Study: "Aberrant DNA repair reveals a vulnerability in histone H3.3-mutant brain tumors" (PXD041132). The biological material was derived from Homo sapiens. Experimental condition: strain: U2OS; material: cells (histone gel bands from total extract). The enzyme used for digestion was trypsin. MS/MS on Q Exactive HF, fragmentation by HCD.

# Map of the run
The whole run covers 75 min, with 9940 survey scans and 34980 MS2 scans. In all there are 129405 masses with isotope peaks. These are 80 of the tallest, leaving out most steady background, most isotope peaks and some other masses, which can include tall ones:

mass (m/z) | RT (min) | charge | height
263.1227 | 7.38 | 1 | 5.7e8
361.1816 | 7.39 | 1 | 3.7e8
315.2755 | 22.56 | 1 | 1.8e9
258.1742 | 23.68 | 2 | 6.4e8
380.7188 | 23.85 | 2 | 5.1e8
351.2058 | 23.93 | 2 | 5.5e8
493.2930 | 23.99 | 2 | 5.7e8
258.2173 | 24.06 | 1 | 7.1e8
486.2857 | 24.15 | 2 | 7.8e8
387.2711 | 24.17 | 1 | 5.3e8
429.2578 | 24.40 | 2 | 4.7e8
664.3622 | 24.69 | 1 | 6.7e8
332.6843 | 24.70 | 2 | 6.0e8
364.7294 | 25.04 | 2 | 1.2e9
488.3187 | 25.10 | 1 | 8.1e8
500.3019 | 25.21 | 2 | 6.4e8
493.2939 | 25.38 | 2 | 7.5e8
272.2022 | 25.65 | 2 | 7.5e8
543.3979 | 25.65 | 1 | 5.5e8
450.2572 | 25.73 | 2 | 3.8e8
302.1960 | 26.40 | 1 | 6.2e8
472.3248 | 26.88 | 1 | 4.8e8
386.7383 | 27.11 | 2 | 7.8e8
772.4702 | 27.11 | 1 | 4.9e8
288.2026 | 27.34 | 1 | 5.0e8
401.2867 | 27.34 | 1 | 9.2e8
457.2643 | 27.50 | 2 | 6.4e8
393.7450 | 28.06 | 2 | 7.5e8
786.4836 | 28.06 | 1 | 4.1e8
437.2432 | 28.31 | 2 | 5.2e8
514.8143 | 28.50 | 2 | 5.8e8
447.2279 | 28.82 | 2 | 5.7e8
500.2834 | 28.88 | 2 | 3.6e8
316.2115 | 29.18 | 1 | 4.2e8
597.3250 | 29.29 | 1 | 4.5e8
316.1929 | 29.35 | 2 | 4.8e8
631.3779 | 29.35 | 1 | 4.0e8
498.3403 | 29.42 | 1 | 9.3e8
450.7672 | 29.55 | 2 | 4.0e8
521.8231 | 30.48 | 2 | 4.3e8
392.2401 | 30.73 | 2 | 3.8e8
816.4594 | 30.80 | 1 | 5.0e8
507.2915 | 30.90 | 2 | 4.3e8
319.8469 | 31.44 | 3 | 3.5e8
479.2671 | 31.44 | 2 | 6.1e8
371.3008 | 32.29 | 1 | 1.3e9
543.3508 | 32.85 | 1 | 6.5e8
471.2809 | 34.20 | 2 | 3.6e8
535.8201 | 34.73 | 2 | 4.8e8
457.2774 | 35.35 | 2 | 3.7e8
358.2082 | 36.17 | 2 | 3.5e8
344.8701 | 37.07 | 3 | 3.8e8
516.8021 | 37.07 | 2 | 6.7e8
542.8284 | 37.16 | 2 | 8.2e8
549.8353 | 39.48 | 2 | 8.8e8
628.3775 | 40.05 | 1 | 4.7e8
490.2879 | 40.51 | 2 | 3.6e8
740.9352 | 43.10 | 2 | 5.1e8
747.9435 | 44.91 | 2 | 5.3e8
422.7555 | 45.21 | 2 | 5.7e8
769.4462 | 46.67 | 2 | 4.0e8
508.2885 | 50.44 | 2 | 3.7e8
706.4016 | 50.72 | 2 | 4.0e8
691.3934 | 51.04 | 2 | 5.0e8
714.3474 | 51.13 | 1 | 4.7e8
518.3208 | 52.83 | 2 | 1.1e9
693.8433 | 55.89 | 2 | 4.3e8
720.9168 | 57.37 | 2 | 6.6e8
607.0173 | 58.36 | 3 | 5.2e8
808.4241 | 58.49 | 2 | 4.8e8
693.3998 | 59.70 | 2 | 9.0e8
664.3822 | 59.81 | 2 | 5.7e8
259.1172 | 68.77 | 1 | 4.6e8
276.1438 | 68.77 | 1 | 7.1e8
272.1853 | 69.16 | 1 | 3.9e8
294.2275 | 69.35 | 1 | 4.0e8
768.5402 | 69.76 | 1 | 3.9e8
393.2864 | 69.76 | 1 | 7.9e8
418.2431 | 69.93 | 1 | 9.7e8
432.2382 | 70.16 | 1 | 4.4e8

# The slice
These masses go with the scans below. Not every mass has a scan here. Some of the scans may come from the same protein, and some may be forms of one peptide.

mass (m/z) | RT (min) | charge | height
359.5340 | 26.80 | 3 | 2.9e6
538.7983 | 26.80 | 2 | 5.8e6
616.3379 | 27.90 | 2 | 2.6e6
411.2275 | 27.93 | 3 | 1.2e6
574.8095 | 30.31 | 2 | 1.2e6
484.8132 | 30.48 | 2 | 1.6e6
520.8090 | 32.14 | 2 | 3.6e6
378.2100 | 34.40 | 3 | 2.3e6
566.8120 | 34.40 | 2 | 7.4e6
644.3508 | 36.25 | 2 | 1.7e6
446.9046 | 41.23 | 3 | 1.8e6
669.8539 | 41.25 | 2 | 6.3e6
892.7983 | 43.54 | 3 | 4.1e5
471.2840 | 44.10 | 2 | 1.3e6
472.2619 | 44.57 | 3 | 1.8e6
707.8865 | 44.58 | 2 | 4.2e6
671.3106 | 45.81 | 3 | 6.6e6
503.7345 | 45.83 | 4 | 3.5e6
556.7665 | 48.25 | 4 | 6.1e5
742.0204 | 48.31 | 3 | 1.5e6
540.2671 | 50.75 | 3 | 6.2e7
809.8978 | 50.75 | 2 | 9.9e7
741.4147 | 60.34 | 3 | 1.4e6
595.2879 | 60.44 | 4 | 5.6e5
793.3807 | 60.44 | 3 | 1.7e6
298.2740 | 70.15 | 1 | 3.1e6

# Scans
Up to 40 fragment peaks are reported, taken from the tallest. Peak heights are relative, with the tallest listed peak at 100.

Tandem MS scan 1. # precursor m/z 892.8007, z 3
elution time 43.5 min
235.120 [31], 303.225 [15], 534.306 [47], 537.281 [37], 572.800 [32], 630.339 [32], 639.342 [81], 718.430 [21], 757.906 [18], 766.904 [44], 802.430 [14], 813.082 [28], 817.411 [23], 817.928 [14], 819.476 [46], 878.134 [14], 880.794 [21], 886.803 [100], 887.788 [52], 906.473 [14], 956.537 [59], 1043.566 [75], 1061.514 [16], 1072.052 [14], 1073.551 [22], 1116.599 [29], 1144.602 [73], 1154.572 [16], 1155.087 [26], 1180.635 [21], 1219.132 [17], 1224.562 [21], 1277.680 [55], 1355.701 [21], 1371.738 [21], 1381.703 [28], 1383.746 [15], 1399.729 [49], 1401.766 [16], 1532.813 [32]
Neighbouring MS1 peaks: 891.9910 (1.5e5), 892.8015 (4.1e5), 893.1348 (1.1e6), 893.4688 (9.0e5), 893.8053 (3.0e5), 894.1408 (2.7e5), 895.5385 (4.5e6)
Fragment assignments:
ion	m/z
int. PH	235.12
y4	534.31
b8(2+)	537.28
b9(2+)	572.80
y10-H2O(2+)	630.34
y10(2+)	639.34
y5	718.43
y13-H2O(2+)	757.91
y13(2+)	766.90
y14(2+)	802.43
b14(2+)	817.41
y6	819.48
precursor-H2O(3+)	886.80
y7	956.54
y8	1043.57
b18(2+)	1072.05
b8	1073.55
a9	1116.60
b9	1144.60
y9	1180.64
y10	1277.68
b12-H2O	1381.70
b12	1399.73
y13	1532.81
Candidate peptides:
1) EVYRHFGK[+56.0262]APGTPHSHTK[+56.0262]PYVR (confidence 0.40)
Protein: Large ribosomal subunit protein eL18 (RPL18, Q07020), if the peptide is right

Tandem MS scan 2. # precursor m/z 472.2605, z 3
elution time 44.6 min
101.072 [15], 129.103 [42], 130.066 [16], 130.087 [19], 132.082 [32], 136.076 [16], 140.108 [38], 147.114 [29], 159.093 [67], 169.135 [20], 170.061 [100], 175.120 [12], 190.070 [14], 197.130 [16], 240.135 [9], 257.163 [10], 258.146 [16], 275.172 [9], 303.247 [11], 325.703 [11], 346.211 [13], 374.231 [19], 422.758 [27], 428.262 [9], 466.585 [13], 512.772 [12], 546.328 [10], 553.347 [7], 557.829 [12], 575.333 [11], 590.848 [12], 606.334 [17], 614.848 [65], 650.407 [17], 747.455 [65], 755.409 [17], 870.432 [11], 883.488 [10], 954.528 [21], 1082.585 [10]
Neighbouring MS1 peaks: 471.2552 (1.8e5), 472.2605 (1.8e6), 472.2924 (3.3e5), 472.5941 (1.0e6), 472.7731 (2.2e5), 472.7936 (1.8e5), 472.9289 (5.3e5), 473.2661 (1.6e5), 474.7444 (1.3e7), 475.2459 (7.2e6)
Fragment assignments:
ion	m/z
Q immonium	101.07
y1-H2O	129.10
y1-NH3	130.09
y1	147.11
W immonium	159.09
y2-H2O	257.16
y2-NH3	258.15
y2	275.17
y3	346.21
precursor-NH3(3+)	466.59
y5	546.33
y9(2+)	557.83
y10-NH3(2+)	606.33
y10(2+)	614.85
Candidate peptides:
1) WNRPK[+56.0262]MSLAQK (confidence 0.85)
Protein: Large ribosomal subunit protein uL18 (RPL5, P46777)

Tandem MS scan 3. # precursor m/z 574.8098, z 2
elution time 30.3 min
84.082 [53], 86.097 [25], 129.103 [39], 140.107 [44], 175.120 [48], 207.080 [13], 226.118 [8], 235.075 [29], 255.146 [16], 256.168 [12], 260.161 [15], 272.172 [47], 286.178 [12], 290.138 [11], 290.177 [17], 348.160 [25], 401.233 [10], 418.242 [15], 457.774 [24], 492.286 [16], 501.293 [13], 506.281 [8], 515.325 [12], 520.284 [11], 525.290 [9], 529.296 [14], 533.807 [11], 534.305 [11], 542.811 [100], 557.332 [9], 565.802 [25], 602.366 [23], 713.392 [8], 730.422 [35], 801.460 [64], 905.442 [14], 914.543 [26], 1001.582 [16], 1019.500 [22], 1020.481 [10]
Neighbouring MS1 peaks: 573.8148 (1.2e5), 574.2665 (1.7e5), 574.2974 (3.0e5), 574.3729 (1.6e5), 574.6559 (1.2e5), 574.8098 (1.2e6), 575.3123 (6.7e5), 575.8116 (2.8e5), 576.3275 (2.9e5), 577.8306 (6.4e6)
Fragment assignments:
ion	m/z
K-NH3 immonium	84.08
L/I immonium	86.10
y1	175.12
a2	207.08
b2	235.08
b3	348.16
y6(2+)	401.23
y3	418.24
y7(2+)	457.77
y8-H2O(2+)	492.29
y8(2+)	501.29
precursor-CH4SO(2+)	542.81
precursor-H2O(2+)	565.80
y4	602.37
y5-NH3	713.39
y5	730.42
y6	801.46
y7	914.54
y8	1001.58
Candidate peptides:
1) M[+15.9949]SLAQK[+56.0262]KDR (confidence 0.85)
Protein: Large ribosomal subunit protein uL18 (RPL5, P46777)

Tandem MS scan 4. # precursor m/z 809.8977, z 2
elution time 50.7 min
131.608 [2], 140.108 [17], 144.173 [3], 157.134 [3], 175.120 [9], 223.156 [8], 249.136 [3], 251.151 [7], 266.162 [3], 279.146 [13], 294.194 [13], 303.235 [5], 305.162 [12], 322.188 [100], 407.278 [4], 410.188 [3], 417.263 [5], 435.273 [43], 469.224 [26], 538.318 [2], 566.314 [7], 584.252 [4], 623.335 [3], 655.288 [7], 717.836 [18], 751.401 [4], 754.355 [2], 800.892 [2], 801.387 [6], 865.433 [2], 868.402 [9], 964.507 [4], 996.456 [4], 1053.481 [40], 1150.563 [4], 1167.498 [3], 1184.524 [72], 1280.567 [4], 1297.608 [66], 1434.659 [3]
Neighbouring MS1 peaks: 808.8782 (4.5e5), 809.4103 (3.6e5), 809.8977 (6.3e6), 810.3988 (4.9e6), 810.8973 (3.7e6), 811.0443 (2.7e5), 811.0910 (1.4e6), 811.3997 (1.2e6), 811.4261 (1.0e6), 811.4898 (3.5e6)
Fragment assignments:
ion	m/z
a1	157.13
y1	175.12
int. HI-CO	223.16
int. HI	251.15
a2	294.19
b2-NH3	305.16
b2	322.19
a3	407.28
b3-H2O	417.26
b3	435.27
y3	469.22
a4	538.32
b4	566.31
y4	584.25
b5	623.34
y5	655.29
y12(2+)	717.84
b6	751.40
y6	754.36
precursor-H2O(2+)	800.89
precursor-NH3(2+)	801.39
b7	865.43
y7	868.40
b8	964.51
y8	996.46
y9	1053.48
b10	1150.56
y10-NH3	1167.50
y10	1184.52
y11	1297.61
y12	1434.66
Candidate peptides:
1) K[+56.0262]HIMGQNVADYMR (confidence 0.85)
Protein: Large ribosomal subunit protein uL18 (RPL5, P46777)

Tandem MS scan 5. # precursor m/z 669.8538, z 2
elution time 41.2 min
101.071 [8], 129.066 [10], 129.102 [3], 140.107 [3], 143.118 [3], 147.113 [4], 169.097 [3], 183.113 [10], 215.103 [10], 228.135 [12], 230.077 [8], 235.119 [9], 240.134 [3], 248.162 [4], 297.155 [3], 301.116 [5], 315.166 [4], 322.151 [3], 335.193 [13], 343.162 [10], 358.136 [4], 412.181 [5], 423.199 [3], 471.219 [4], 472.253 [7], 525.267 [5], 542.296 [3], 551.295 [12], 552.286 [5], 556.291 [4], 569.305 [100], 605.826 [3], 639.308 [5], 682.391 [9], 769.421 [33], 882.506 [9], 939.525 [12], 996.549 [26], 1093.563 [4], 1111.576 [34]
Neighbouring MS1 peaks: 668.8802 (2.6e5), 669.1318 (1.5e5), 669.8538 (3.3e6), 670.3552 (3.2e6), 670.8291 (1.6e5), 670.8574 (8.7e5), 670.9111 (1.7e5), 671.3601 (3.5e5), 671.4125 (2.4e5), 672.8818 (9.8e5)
Fragment assignments:
ion	m/z
a2	101.07
b2	129.07
y1-H2O	129.10
y1	147.11
int. VD	215.10
b3	228.14
int. DGG	230.08
int. PH	235.12
y2	248.16
a4	315.17
int. PHS	322.15
y3	335.19
b4	343.16
int. PHST	423.20
y4	472.25
y5-H2O	551.30
y11(2+)	556.29
y5	569.31
y12(2+)	605.83
b8-H2O	639.31
y6	682.39
y7	769.42
y8	882.51
y9	939.53
y10	996.55
y11-H2O	1093.56
y11	1111.58
Candidate peptides:
1) GAVDGGLSIPHSTK (confidence 0.99)
Protein: Large ribosomal subunit protein uL18 (RPL5, P46777)

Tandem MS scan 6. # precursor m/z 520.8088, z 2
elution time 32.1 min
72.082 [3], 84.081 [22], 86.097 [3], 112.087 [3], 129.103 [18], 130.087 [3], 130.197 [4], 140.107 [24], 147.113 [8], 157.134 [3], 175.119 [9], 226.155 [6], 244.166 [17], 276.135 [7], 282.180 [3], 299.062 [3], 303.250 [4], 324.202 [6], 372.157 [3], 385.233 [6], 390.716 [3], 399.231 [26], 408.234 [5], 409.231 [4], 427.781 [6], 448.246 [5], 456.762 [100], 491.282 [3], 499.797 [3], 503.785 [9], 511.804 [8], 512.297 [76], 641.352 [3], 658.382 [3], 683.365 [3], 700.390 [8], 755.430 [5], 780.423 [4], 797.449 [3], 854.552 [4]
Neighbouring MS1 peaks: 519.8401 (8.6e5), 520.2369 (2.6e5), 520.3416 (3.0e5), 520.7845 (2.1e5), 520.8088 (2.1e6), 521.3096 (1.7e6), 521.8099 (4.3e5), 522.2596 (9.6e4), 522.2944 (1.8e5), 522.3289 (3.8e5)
Fragment assignments:
ion	m/z
K-NH3 immonium	84.08
R-NH3 immonium	112.09
y1-H2O	129.10
y1-NH3	130.09
y1	147.11
a1	157.13
y2-H2O	226.16
y2	244.17
b2-NH3	324.20
b5-NH3(2+)	390.72
b5(2+)	399.23
precursor-H2O(2+)	511.80
precursor-NH3(2+)	512.30
b4	641.35
y5-NH3	683.37
y5	700.39
b5-NH3	780.42
b5	797.45
Candidate peptides:
1) K[+56.0262]RWNRPK (confidence 0.75)
2) [+56.0262]-KRWNRPK (confidence 0.15)
Protein: Large ribosomal subunit protein uL18 (RPL5, P46777)

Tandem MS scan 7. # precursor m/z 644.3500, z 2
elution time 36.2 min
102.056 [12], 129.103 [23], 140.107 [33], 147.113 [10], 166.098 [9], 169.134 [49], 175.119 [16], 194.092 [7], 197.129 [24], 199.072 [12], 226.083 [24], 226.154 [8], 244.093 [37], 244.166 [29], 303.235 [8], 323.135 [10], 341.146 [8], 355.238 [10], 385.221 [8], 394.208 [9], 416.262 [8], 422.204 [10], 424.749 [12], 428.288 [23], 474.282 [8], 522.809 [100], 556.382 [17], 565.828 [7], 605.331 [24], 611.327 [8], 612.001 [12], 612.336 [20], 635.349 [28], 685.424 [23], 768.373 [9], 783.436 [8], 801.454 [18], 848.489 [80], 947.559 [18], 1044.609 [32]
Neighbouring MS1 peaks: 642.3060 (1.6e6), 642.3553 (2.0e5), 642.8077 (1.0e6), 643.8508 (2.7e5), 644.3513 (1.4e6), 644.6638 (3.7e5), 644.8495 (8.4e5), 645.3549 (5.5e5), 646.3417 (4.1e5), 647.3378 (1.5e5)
Fragment assignments:
ion	m/z
a1	102.06
y1-H2O	129.10
y1	147.11
int. PV-CO	169.13
int. PV	197.13
b2-H2O	226.08
y2-H2O	226.15
b2	244.09
y2	244.17
b3-H2O	323.14
b3	341.15
b4-H2O	422.20
y6(2+)	424.75
y3	428.29
y7(2+)	474.28
y8(2+)	522.81
y4	556.38
int. YEKK[+56.0262]	605.33
precursor-H2O(2+)	635.35
y5	685.42
int. PVYEKK[+56.0262]	801.45
y6	848.49
y7	947.56
y8	1044.61
Candidate peptides:
1) ENPVYEKK[+56.0262]PK (confidence 0.85)
2) ENPVYEK[+56.0262]KPK (confidence 0.05)
Protein: Large ribosomal subunit protein uL18 (RPL5, P46777)

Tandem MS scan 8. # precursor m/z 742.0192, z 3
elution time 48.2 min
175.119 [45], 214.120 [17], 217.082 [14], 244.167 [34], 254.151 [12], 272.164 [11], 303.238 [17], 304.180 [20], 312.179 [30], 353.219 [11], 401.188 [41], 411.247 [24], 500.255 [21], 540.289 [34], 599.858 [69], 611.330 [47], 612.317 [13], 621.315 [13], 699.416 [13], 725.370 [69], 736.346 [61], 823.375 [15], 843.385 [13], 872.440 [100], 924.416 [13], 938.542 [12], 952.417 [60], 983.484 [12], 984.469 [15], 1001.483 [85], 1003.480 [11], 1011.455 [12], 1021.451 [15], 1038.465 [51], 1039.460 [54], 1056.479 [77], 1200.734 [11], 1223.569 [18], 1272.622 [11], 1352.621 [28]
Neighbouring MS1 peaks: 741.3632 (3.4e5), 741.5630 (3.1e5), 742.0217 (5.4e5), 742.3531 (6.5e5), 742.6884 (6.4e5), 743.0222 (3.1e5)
Fragment assignments:
ion	m/z
y1	175.12
int. SE	217.08
int. SK[+56.0262]-CO	244.17
int. SK[+56.0262]-H2O	254.15
int. SK[+56.0262]	272.16
b2	304.18
y2	312.18
y3	411.25
y4	540.29
y5	611.33
b5	621.32
y6	725.37
b6	736.35
b7	823.38
y7	872.44
b8	952.42
y8-H2O	983.48
y8-NH3	984.47
y8	1001.48
a9	1011.46
b9-H2O	1021.45
b9	1039.46
b10	1223.57
y10	1272.62
b11	1352.62
Candidate peptides:
1) RFPGYDSESK[+56.0262]EFNAEVHR (confidence 0.90)
Protein: Large ribosomal subunit protein uL18 (RPL5, P46777)

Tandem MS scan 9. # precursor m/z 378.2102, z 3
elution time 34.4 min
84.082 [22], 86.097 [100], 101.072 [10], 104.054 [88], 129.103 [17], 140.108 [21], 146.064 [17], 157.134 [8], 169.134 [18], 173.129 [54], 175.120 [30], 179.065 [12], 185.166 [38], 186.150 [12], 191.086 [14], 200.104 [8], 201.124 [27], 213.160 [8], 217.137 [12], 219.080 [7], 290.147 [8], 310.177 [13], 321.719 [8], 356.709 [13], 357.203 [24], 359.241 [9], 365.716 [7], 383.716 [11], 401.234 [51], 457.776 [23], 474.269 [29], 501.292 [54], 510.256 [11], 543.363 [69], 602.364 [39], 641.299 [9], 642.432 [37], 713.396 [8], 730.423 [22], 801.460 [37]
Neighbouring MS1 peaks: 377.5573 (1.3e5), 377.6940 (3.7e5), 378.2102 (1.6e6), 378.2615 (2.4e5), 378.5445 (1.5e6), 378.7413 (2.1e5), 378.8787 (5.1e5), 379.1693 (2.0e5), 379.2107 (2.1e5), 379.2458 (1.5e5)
Compared with scan 3, the neutral mass is about 16.00 Da lighter. The peaks in common include scan 3's y1, y4, y5, y6, y6(2+), y7(2+) and y8(2+). Shifted by that mass: that scan's b2 to 219.08.
Fragment assignments:
ion	m/z
K-NH3 immonium	84.08
L/I immonium	86.10
Q immonium	101.07
M immonium	104.05
int. SL-CO	173.13
y1	175.12
a2	191.09
int. AQ	200.10
int. SL	201.12
b2	219.08
y2	290.15
y5-H2O(2+)	356.71
y5-NH3(2+)	357.20
y5(2+)	365.72
y6(2+)	401.23
y7(2+)	457.78
y3	474.27
y8(2+)	501.29
y4	602.36
y5-NH3	713.40
y5	730.42
y6	801.46
Candidate peptides:
1) MSLAQKK[+56.0262]DR (confidence 0.85)
Protein: Large ribosomal subunit protein uL18 (RPL5, P46777)

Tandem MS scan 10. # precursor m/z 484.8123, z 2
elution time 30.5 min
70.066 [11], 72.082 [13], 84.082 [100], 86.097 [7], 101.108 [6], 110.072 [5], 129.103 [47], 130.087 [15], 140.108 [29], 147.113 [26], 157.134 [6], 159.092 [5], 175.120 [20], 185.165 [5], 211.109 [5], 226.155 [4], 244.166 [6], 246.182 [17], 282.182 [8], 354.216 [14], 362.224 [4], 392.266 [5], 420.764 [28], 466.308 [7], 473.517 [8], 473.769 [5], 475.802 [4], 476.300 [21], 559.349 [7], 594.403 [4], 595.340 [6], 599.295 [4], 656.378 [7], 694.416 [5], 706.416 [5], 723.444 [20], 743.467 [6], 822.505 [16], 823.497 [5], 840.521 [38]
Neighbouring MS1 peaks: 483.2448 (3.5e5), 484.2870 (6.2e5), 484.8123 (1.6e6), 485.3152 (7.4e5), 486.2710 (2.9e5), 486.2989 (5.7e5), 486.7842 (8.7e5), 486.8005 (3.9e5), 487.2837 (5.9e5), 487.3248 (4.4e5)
Fragment assignments:
ion	m/z
P immonium	70.07
V immonium	72.08
K-NH3 immonium	84.08
a1	101.11
y1-H2O	129.10
y1-NH3	130.09
y1	147.11
b2	226.16
y2	246.18
int. PK[+56.0262]	282.18
b5(2+)	362.22
b3-H2O	392.27
y6(2+)	420.76
int. PK[+56.0262]K[+56.0262]	466.31
precursor-H2O(2+)	475.80
precursor-NH3(2+)	476.30
y4	559.35
b4	594.40
int. PK[+56.0262]K[+56.0262]EV	694.42
b5-NH3	706.42
b5	723.44
y5	743.47
b6	822.51
y6-NH3	823.50
y6	840.52
Candidate peptides:
1) KPK[+56.0262]K[+56.0262]EVK (confidence 0.90)
Protein: Large ribosomal subunit protein uL18 (RPL5, P46777)

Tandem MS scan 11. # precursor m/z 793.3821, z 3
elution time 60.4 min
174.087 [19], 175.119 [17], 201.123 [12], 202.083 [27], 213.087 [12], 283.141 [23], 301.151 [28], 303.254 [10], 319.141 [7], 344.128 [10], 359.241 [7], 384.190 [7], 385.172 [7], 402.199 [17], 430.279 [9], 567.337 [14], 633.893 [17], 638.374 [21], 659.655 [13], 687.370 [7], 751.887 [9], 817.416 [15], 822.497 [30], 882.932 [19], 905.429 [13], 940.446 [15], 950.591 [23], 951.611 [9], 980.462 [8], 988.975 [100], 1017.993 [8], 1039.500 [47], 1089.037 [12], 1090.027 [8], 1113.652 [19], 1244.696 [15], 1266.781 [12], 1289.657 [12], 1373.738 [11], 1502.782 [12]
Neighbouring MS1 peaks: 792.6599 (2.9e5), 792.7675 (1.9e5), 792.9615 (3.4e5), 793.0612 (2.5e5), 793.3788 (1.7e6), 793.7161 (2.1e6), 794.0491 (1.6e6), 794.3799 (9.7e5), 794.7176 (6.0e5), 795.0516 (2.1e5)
Fragment assignments:
ion	m/z
a2	174.09
y1	175.12
int. VT	201.12
b2	202.08
int. PD	213.09
b3-H2O	283.14
b3	301.15
int. PDM	344.13
y3	359.24
b4-H2O	384.19
b4-NH3	385.17
b4	402.20
y4	430.28
y5	567.34
y6	638.37
y11(2+)	687.37
y12(2+)	751.89
y13(2+)	817.42
y7	822.50
y14(2+)	882.93
y15(2+)	940.45
y8	950.59
y16-NH3(2+)	980.46
y16(2+)	988.98
y17(2+)	1039.50
y18(2+)	1089.04
y9	1113.65
y10	1244.70
y11	1373.74
y12	1502.78
Candidate peptides:
1) NSVTPDMMEEMYKK[+56.0262]AHAAIR (confidence 0.90)
Protein: Large ribosomal subunit protein uL18 (RPL5, P46777)

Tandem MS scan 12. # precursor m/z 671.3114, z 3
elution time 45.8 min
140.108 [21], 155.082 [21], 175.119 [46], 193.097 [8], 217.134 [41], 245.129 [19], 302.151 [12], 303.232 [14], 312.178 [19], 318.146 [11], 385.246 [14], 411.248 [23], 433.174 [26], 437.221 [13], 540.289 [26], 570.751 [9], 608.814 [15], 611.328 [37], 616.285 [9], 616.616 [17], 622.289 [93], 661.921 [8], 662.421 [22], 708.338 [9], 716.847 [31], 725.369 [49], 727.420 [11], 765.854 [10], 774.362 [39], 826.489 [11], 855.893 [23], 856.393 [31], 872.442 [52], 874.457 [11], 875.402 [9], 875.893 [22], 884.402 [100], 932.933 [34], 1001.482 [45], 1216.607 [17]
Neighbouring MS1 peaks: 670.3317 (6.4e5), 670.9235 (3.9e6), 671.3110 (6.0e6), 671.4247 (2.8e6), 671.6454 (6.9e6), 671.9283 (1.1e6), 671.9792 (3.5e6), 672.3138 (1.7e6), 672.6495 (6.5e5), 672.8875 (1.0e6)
Relative to scan 8, the neutral mass is about 212.12 Da lighter. Recurring here: scan 8's y1, y2, y3, y4, y5, y6, y7 and y8.
Fragment assignments:
ion	m/z
int. PG	155.08
y1	175.12
a2	217.13
b2	245.13
b3	302.15
y2	312.18
int. PGY	318.15
y3	411.25
int. PGYD	433.17
y4	540.29
b10(2+)	570.75
y10(2+)	608.81
y5	611.33
y16(3+)	622.29
y6-NH3	708.34
y12(2+)	716.85
y6	725.37
y13-NH3(2+)	765.85
y13(2+)	774.36
y14(2+)	855.89
y14(2+) isotope	856.39
y7	872.44
y15-H2O(2+)	875.40
y15-NH3(2+)	875.89
y15(2+)	884.40
y16(2+)	932.93
y8	1001.48
y10	1216.61
Candidate peptides:
1) FPGYDSESKEFNAEVHR (confidence 0.99)
Protein: Large ribosomal subunit protein uL18 (RPL5, P46777)

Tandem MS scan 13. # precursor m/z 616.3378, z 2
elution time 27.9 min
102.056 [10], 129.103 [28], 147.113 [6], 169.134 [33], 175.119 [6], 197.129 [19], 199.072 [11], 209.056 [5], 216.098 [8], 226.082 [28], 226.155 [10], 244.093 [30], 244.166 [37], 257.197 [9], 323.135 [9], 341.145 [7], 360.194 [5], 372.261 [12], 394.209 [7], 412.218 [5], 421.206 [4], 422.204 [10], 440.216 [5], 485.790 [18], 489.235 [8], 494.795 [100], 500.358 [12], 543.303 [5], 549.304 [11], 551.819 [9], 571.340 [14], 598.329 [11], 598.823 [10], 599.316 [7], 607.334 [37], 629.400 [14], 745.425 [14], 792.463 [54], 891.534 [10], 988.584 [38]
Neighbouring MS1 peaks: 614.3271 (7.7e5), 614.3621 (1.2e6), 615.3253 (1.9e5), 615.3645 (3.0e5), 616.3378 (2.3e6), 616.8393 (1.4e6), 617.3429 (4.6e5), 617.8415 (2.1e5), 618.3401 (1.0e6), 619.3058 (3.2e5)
Compared with scan 7, the neutral mass is about 56.02 Da lighter. The peaks in common include scan 7's b2, b3, y1 and y2. Moved by the same mass: that scan's y3 to 372.26, y4 to 500.36, y5 to 629.40, y6 to 792.46, y7 to 891.53.
Fragment assignments:
ion	m/z
a1	102.06
y1-H2O	129.10
y1	147.11
int. PV-CO	169.13
int. PV	197.13
a2	216.10
b2-H2O	226.08
y2-H2O	226.16
b2	244.09
y2	244.17
int. KK	257.20
b3-H2O	323.14
b3	341.15
int. PVY	360.19
y3	372.26
a4	412.22
int. YEK	421.21
b4-H2O	422.20
b4	440.22
y8-H2O(2+)	485.79
int. PVYE	489.24
y8(2+)	494.80
y4	500.36
y9-NH3(2+)	543.30
int. YEKK	549.30
y9(2+)	551.82
precursor-H2O(2+)	607.33
y5	629.40
int. PVYEKK	745.43
y6	792.46
y7	891.53
y8	988.58
Candidate peptides:
1) ENPVYEKKPK (confidence 0.99)
Protein: Large ribosomal subunit protein uL18 (RPL5, P46777)

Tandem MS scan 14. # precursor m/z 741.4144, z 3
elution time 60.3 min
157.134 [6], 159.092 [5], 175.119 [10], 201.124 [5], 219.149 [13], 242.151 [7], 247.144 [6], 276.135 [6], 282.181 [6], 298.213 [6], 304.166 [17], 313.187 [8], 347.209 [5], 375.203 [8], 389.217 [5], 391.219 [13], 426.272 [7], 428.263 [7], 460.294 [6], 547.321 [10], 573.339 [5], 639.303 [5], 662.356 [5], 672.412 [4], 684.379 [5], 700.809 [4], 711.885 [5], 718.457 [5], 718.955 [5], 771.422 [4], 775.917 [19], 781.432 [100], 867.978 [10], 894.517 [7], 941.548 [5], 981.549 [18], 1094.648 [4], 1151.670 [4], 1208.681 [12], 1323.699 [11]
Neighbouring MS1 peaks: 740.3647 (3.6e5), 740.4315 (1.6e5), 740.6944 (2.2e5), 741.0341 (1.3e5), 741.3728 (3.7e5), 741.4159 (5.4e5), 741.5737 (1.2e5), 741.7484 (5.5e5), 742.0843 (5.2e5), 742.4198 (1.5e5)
Fragment assignments:
ion	m/z
y1	175.12
int. LS	201.12
a2	219.15
int. K[+56.0262]G	242.15
b2	247.14
int. FGA	276.14
int. LK[+56.0262]	298.21
b3	304.17
int. K[+56.0262]GA	313.19
a4	347.21
b4	375.20
int. FGAL	389.22
y6(2+)	391.22
int. GALK[+56.0262]	426.27
y3	460.29
y4	547.32
y12(2+)	662.36
b6	672.41
y5	684.38
y13(2+)	711.89
y15(2+)	775.92
y6	781.43
y16(2+)	867.98
y7	894.52
y8	981.55
y11	1208.68
y12	1323.70
Candidate peptides:
1) VFGALK[+56.0262]GAVDGGLSIPHSTK[+56.0262]R (confidence 0.90)
Protein: Large ribosomal subunit protein uL18 (RPL5, P46777)

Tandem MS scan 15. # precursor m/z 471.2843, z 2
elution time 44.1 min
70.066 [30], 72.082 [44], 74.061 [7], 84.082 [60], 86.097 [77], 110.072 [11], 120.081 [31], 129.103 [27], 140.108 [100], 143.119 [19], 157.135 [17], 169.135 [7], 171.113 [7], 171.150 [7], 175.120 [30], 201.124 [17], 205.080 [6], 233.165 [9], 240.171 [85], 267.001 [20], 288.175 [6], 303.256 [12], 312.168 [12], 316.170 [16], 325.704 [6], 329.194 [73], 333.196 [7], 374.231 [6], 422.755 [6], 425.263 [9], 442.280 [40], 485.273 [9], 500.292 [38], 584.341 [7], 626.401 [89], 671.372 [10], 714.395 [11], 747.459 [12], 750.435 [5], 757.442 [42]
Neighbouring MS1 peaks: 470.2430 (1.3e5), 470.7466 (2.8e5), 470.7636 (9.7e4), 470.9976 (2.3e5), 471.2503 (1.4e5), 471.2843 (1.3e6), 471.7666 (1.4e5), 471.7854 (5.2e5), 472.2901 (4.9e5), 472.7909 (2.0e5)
Fragment assignments:
ion	m/z
P immonium	70.07
L/I immonium	86.10
a1	157.14
y1	175.12
a2	288.18
y3-NH3	312.17
b2	316.17
y3	329.19
y4	442.28
b3	500.29
y5	626.40
y6	757.44
Candidate peptides:
1) K[+56.0262]MK[+56.0262]LPGR (confidence 0.85)
2) [+56.0262]-KMK[+56.0262]LPGR (confidence 0.05)
Protein: Large ribosomal subunit protein eL18 (RPL18, Q07020)

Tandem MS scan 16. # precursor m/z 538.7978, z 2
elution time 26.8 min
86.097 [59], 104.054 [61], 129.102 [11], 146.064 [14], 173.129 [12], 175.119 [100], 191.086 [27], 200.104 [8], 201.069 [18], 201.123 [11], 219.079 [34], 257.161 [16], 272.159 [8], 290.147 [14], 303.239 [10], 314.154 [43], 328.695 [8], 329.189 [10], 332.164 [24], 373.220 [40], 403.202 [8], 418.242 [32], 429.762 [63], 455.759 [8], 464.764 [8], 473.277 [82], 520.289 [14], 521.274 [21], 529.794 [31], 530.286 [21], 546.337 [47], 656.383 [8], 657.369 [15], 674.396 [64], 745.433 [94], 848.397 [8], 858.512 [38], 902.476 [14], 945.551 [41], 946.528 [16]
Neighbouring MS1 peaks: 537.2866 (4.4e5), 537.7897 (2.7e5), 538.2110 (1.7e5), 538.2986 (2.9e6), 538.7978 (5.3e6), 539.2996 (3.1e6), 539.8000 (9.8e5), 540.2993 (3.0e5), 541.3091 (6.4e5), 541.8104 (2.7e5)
Compared with scan 9, this peptide measures about 56.03 Da lighter. Recurring here: that scan's b2, y1 and y2. Moved by the same mass, divided by the ion's charge: scan 9's y3 to 418.24, y4 to 546.34, y5 to 674.40, y6 to 745.43, y6(2+) to 373.22.
Fragment assignments:
ion	m/z
L/I immonium	86.10
M immonium	104.05
int. SL-CO	173.13
y1	175.12
a2	191.09
int. AQ	200.10
b2-H2O	201.07
int. SL	201.12
b2	219.08
int. QK	257.16
int. SLA	272.16
y2	290.15
b3-H2O	314.15
y5-H2O(2+)	328.70
y5-NH3(2+)	329.19
b3	332.16
y6(2+)	373.22
b4	403.20
y3	418.24
y7(2+)	429.76
y8-NH3(2+)	464.76
y8(2+)	473.28
precursor-H2O(2+)	529.79
precursor-NH3(2+)	530.29
y4	546.34
y5-H2O	656.38
y5-NH3	657.37
y5	674.40
y6	745.43
y7	858.51
b8	902.48
y8	945.55
Candidate peptides:
1) MSLAQKKDR (confidence 0.99)
Protein: Large ribosomal subunit protein uL18 (RPL5, P46777)

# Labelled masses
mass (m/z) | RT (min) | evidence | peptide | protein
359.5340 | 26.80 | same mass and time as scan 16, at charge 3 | MSLAQKKDR | RPL5
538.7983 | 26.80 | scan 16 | MSLAQKKDR | RPL5
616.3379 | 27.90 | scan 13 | ENPVYEKKPK | RPL5
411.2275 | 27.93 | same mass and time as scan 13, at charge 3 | ENPVYEKKPK | RPL5
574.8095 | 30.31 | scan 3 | M[+15.9949]SLAQK[+56.0262]KDR | RPL5
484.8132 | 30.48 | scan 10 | KPK[+56.0262]K[+56.0262]EVK | RPL5
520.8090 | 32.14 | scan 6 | K[+56.0262]RWNRPK (site uncertain) | RPL5
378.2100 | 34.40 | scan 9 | MSLAQKK[+56.0262]DR | RPL5
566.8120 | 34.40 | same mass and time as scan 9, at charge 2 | MSLAQKK[+56.0262]DR | RPL5
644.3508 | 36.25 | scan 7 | ENPVYEKK[+56.0262]PK (site uncertain) | RPL5
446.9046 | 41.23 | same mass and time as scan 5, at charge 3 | GAVDGGLSIPHSTK | RPL5
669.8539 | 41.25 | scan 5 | GAVDGGLSIPHSTK | RPL5
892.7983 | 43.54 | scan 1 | EVYRHFGK[+56.0262]APGTPHSHTK[+56.0262]PYVR (only a guess) | RPL18, if the peptide is right
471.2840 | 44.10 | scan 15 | K[+56.0262]MK[+56.0262]LPGR (site uncertain) | RPL18
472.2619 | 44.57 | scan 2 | WNRPK[+56.0262]MSLAQK | RPL5
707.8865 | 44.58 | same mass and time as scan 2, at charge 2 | WNRPK[+56.0262]MSLAQK | RPL5
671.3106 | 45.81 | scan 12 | FPGYDSESKEFNAEVHR | RPL5
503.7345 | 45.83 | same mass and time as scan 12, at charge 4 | FPGYDSESKEFNAEVHR | RPL5
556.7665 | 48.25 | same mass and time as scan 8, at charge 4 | RFPGYDSESK[+56.0262]EFNAEVHR | RPL5
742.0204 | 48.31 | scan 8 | RFPGYDSESK[+56.0262]EFNAEVHR | RPL5
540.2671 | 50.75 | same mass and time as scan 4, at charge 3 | K[+56.0262]HIMGQNVADYMR | RPL5
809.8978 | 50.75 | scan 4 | K[+56.0262]HIMGQNVADYMR | RPL5
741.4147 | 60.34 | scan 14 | VFGALK[+56.0262]GAVDGGLSIPHSTK[+56.0262]R | RPL5
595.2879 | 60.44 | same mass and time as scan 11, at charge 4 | NSVTPDMMEEMYKK[+56.0262]AHAAIR | RPL5
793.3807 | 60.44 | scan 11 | NSVTPDMMEEMYKK[+56.0262]AHAAIR | RPL5
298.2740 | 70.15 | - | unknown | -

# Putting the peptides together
- Scans 2, 3, 4, 5, 6, 7, 8, 9, 10, 11, 12, 13, 14 and 16: 11 peptides of Large ribosomal subunit protein uL18 (RPL5, P46777). These scans cover residues 159-209, 229-262 and 264-279 of its 297 residues.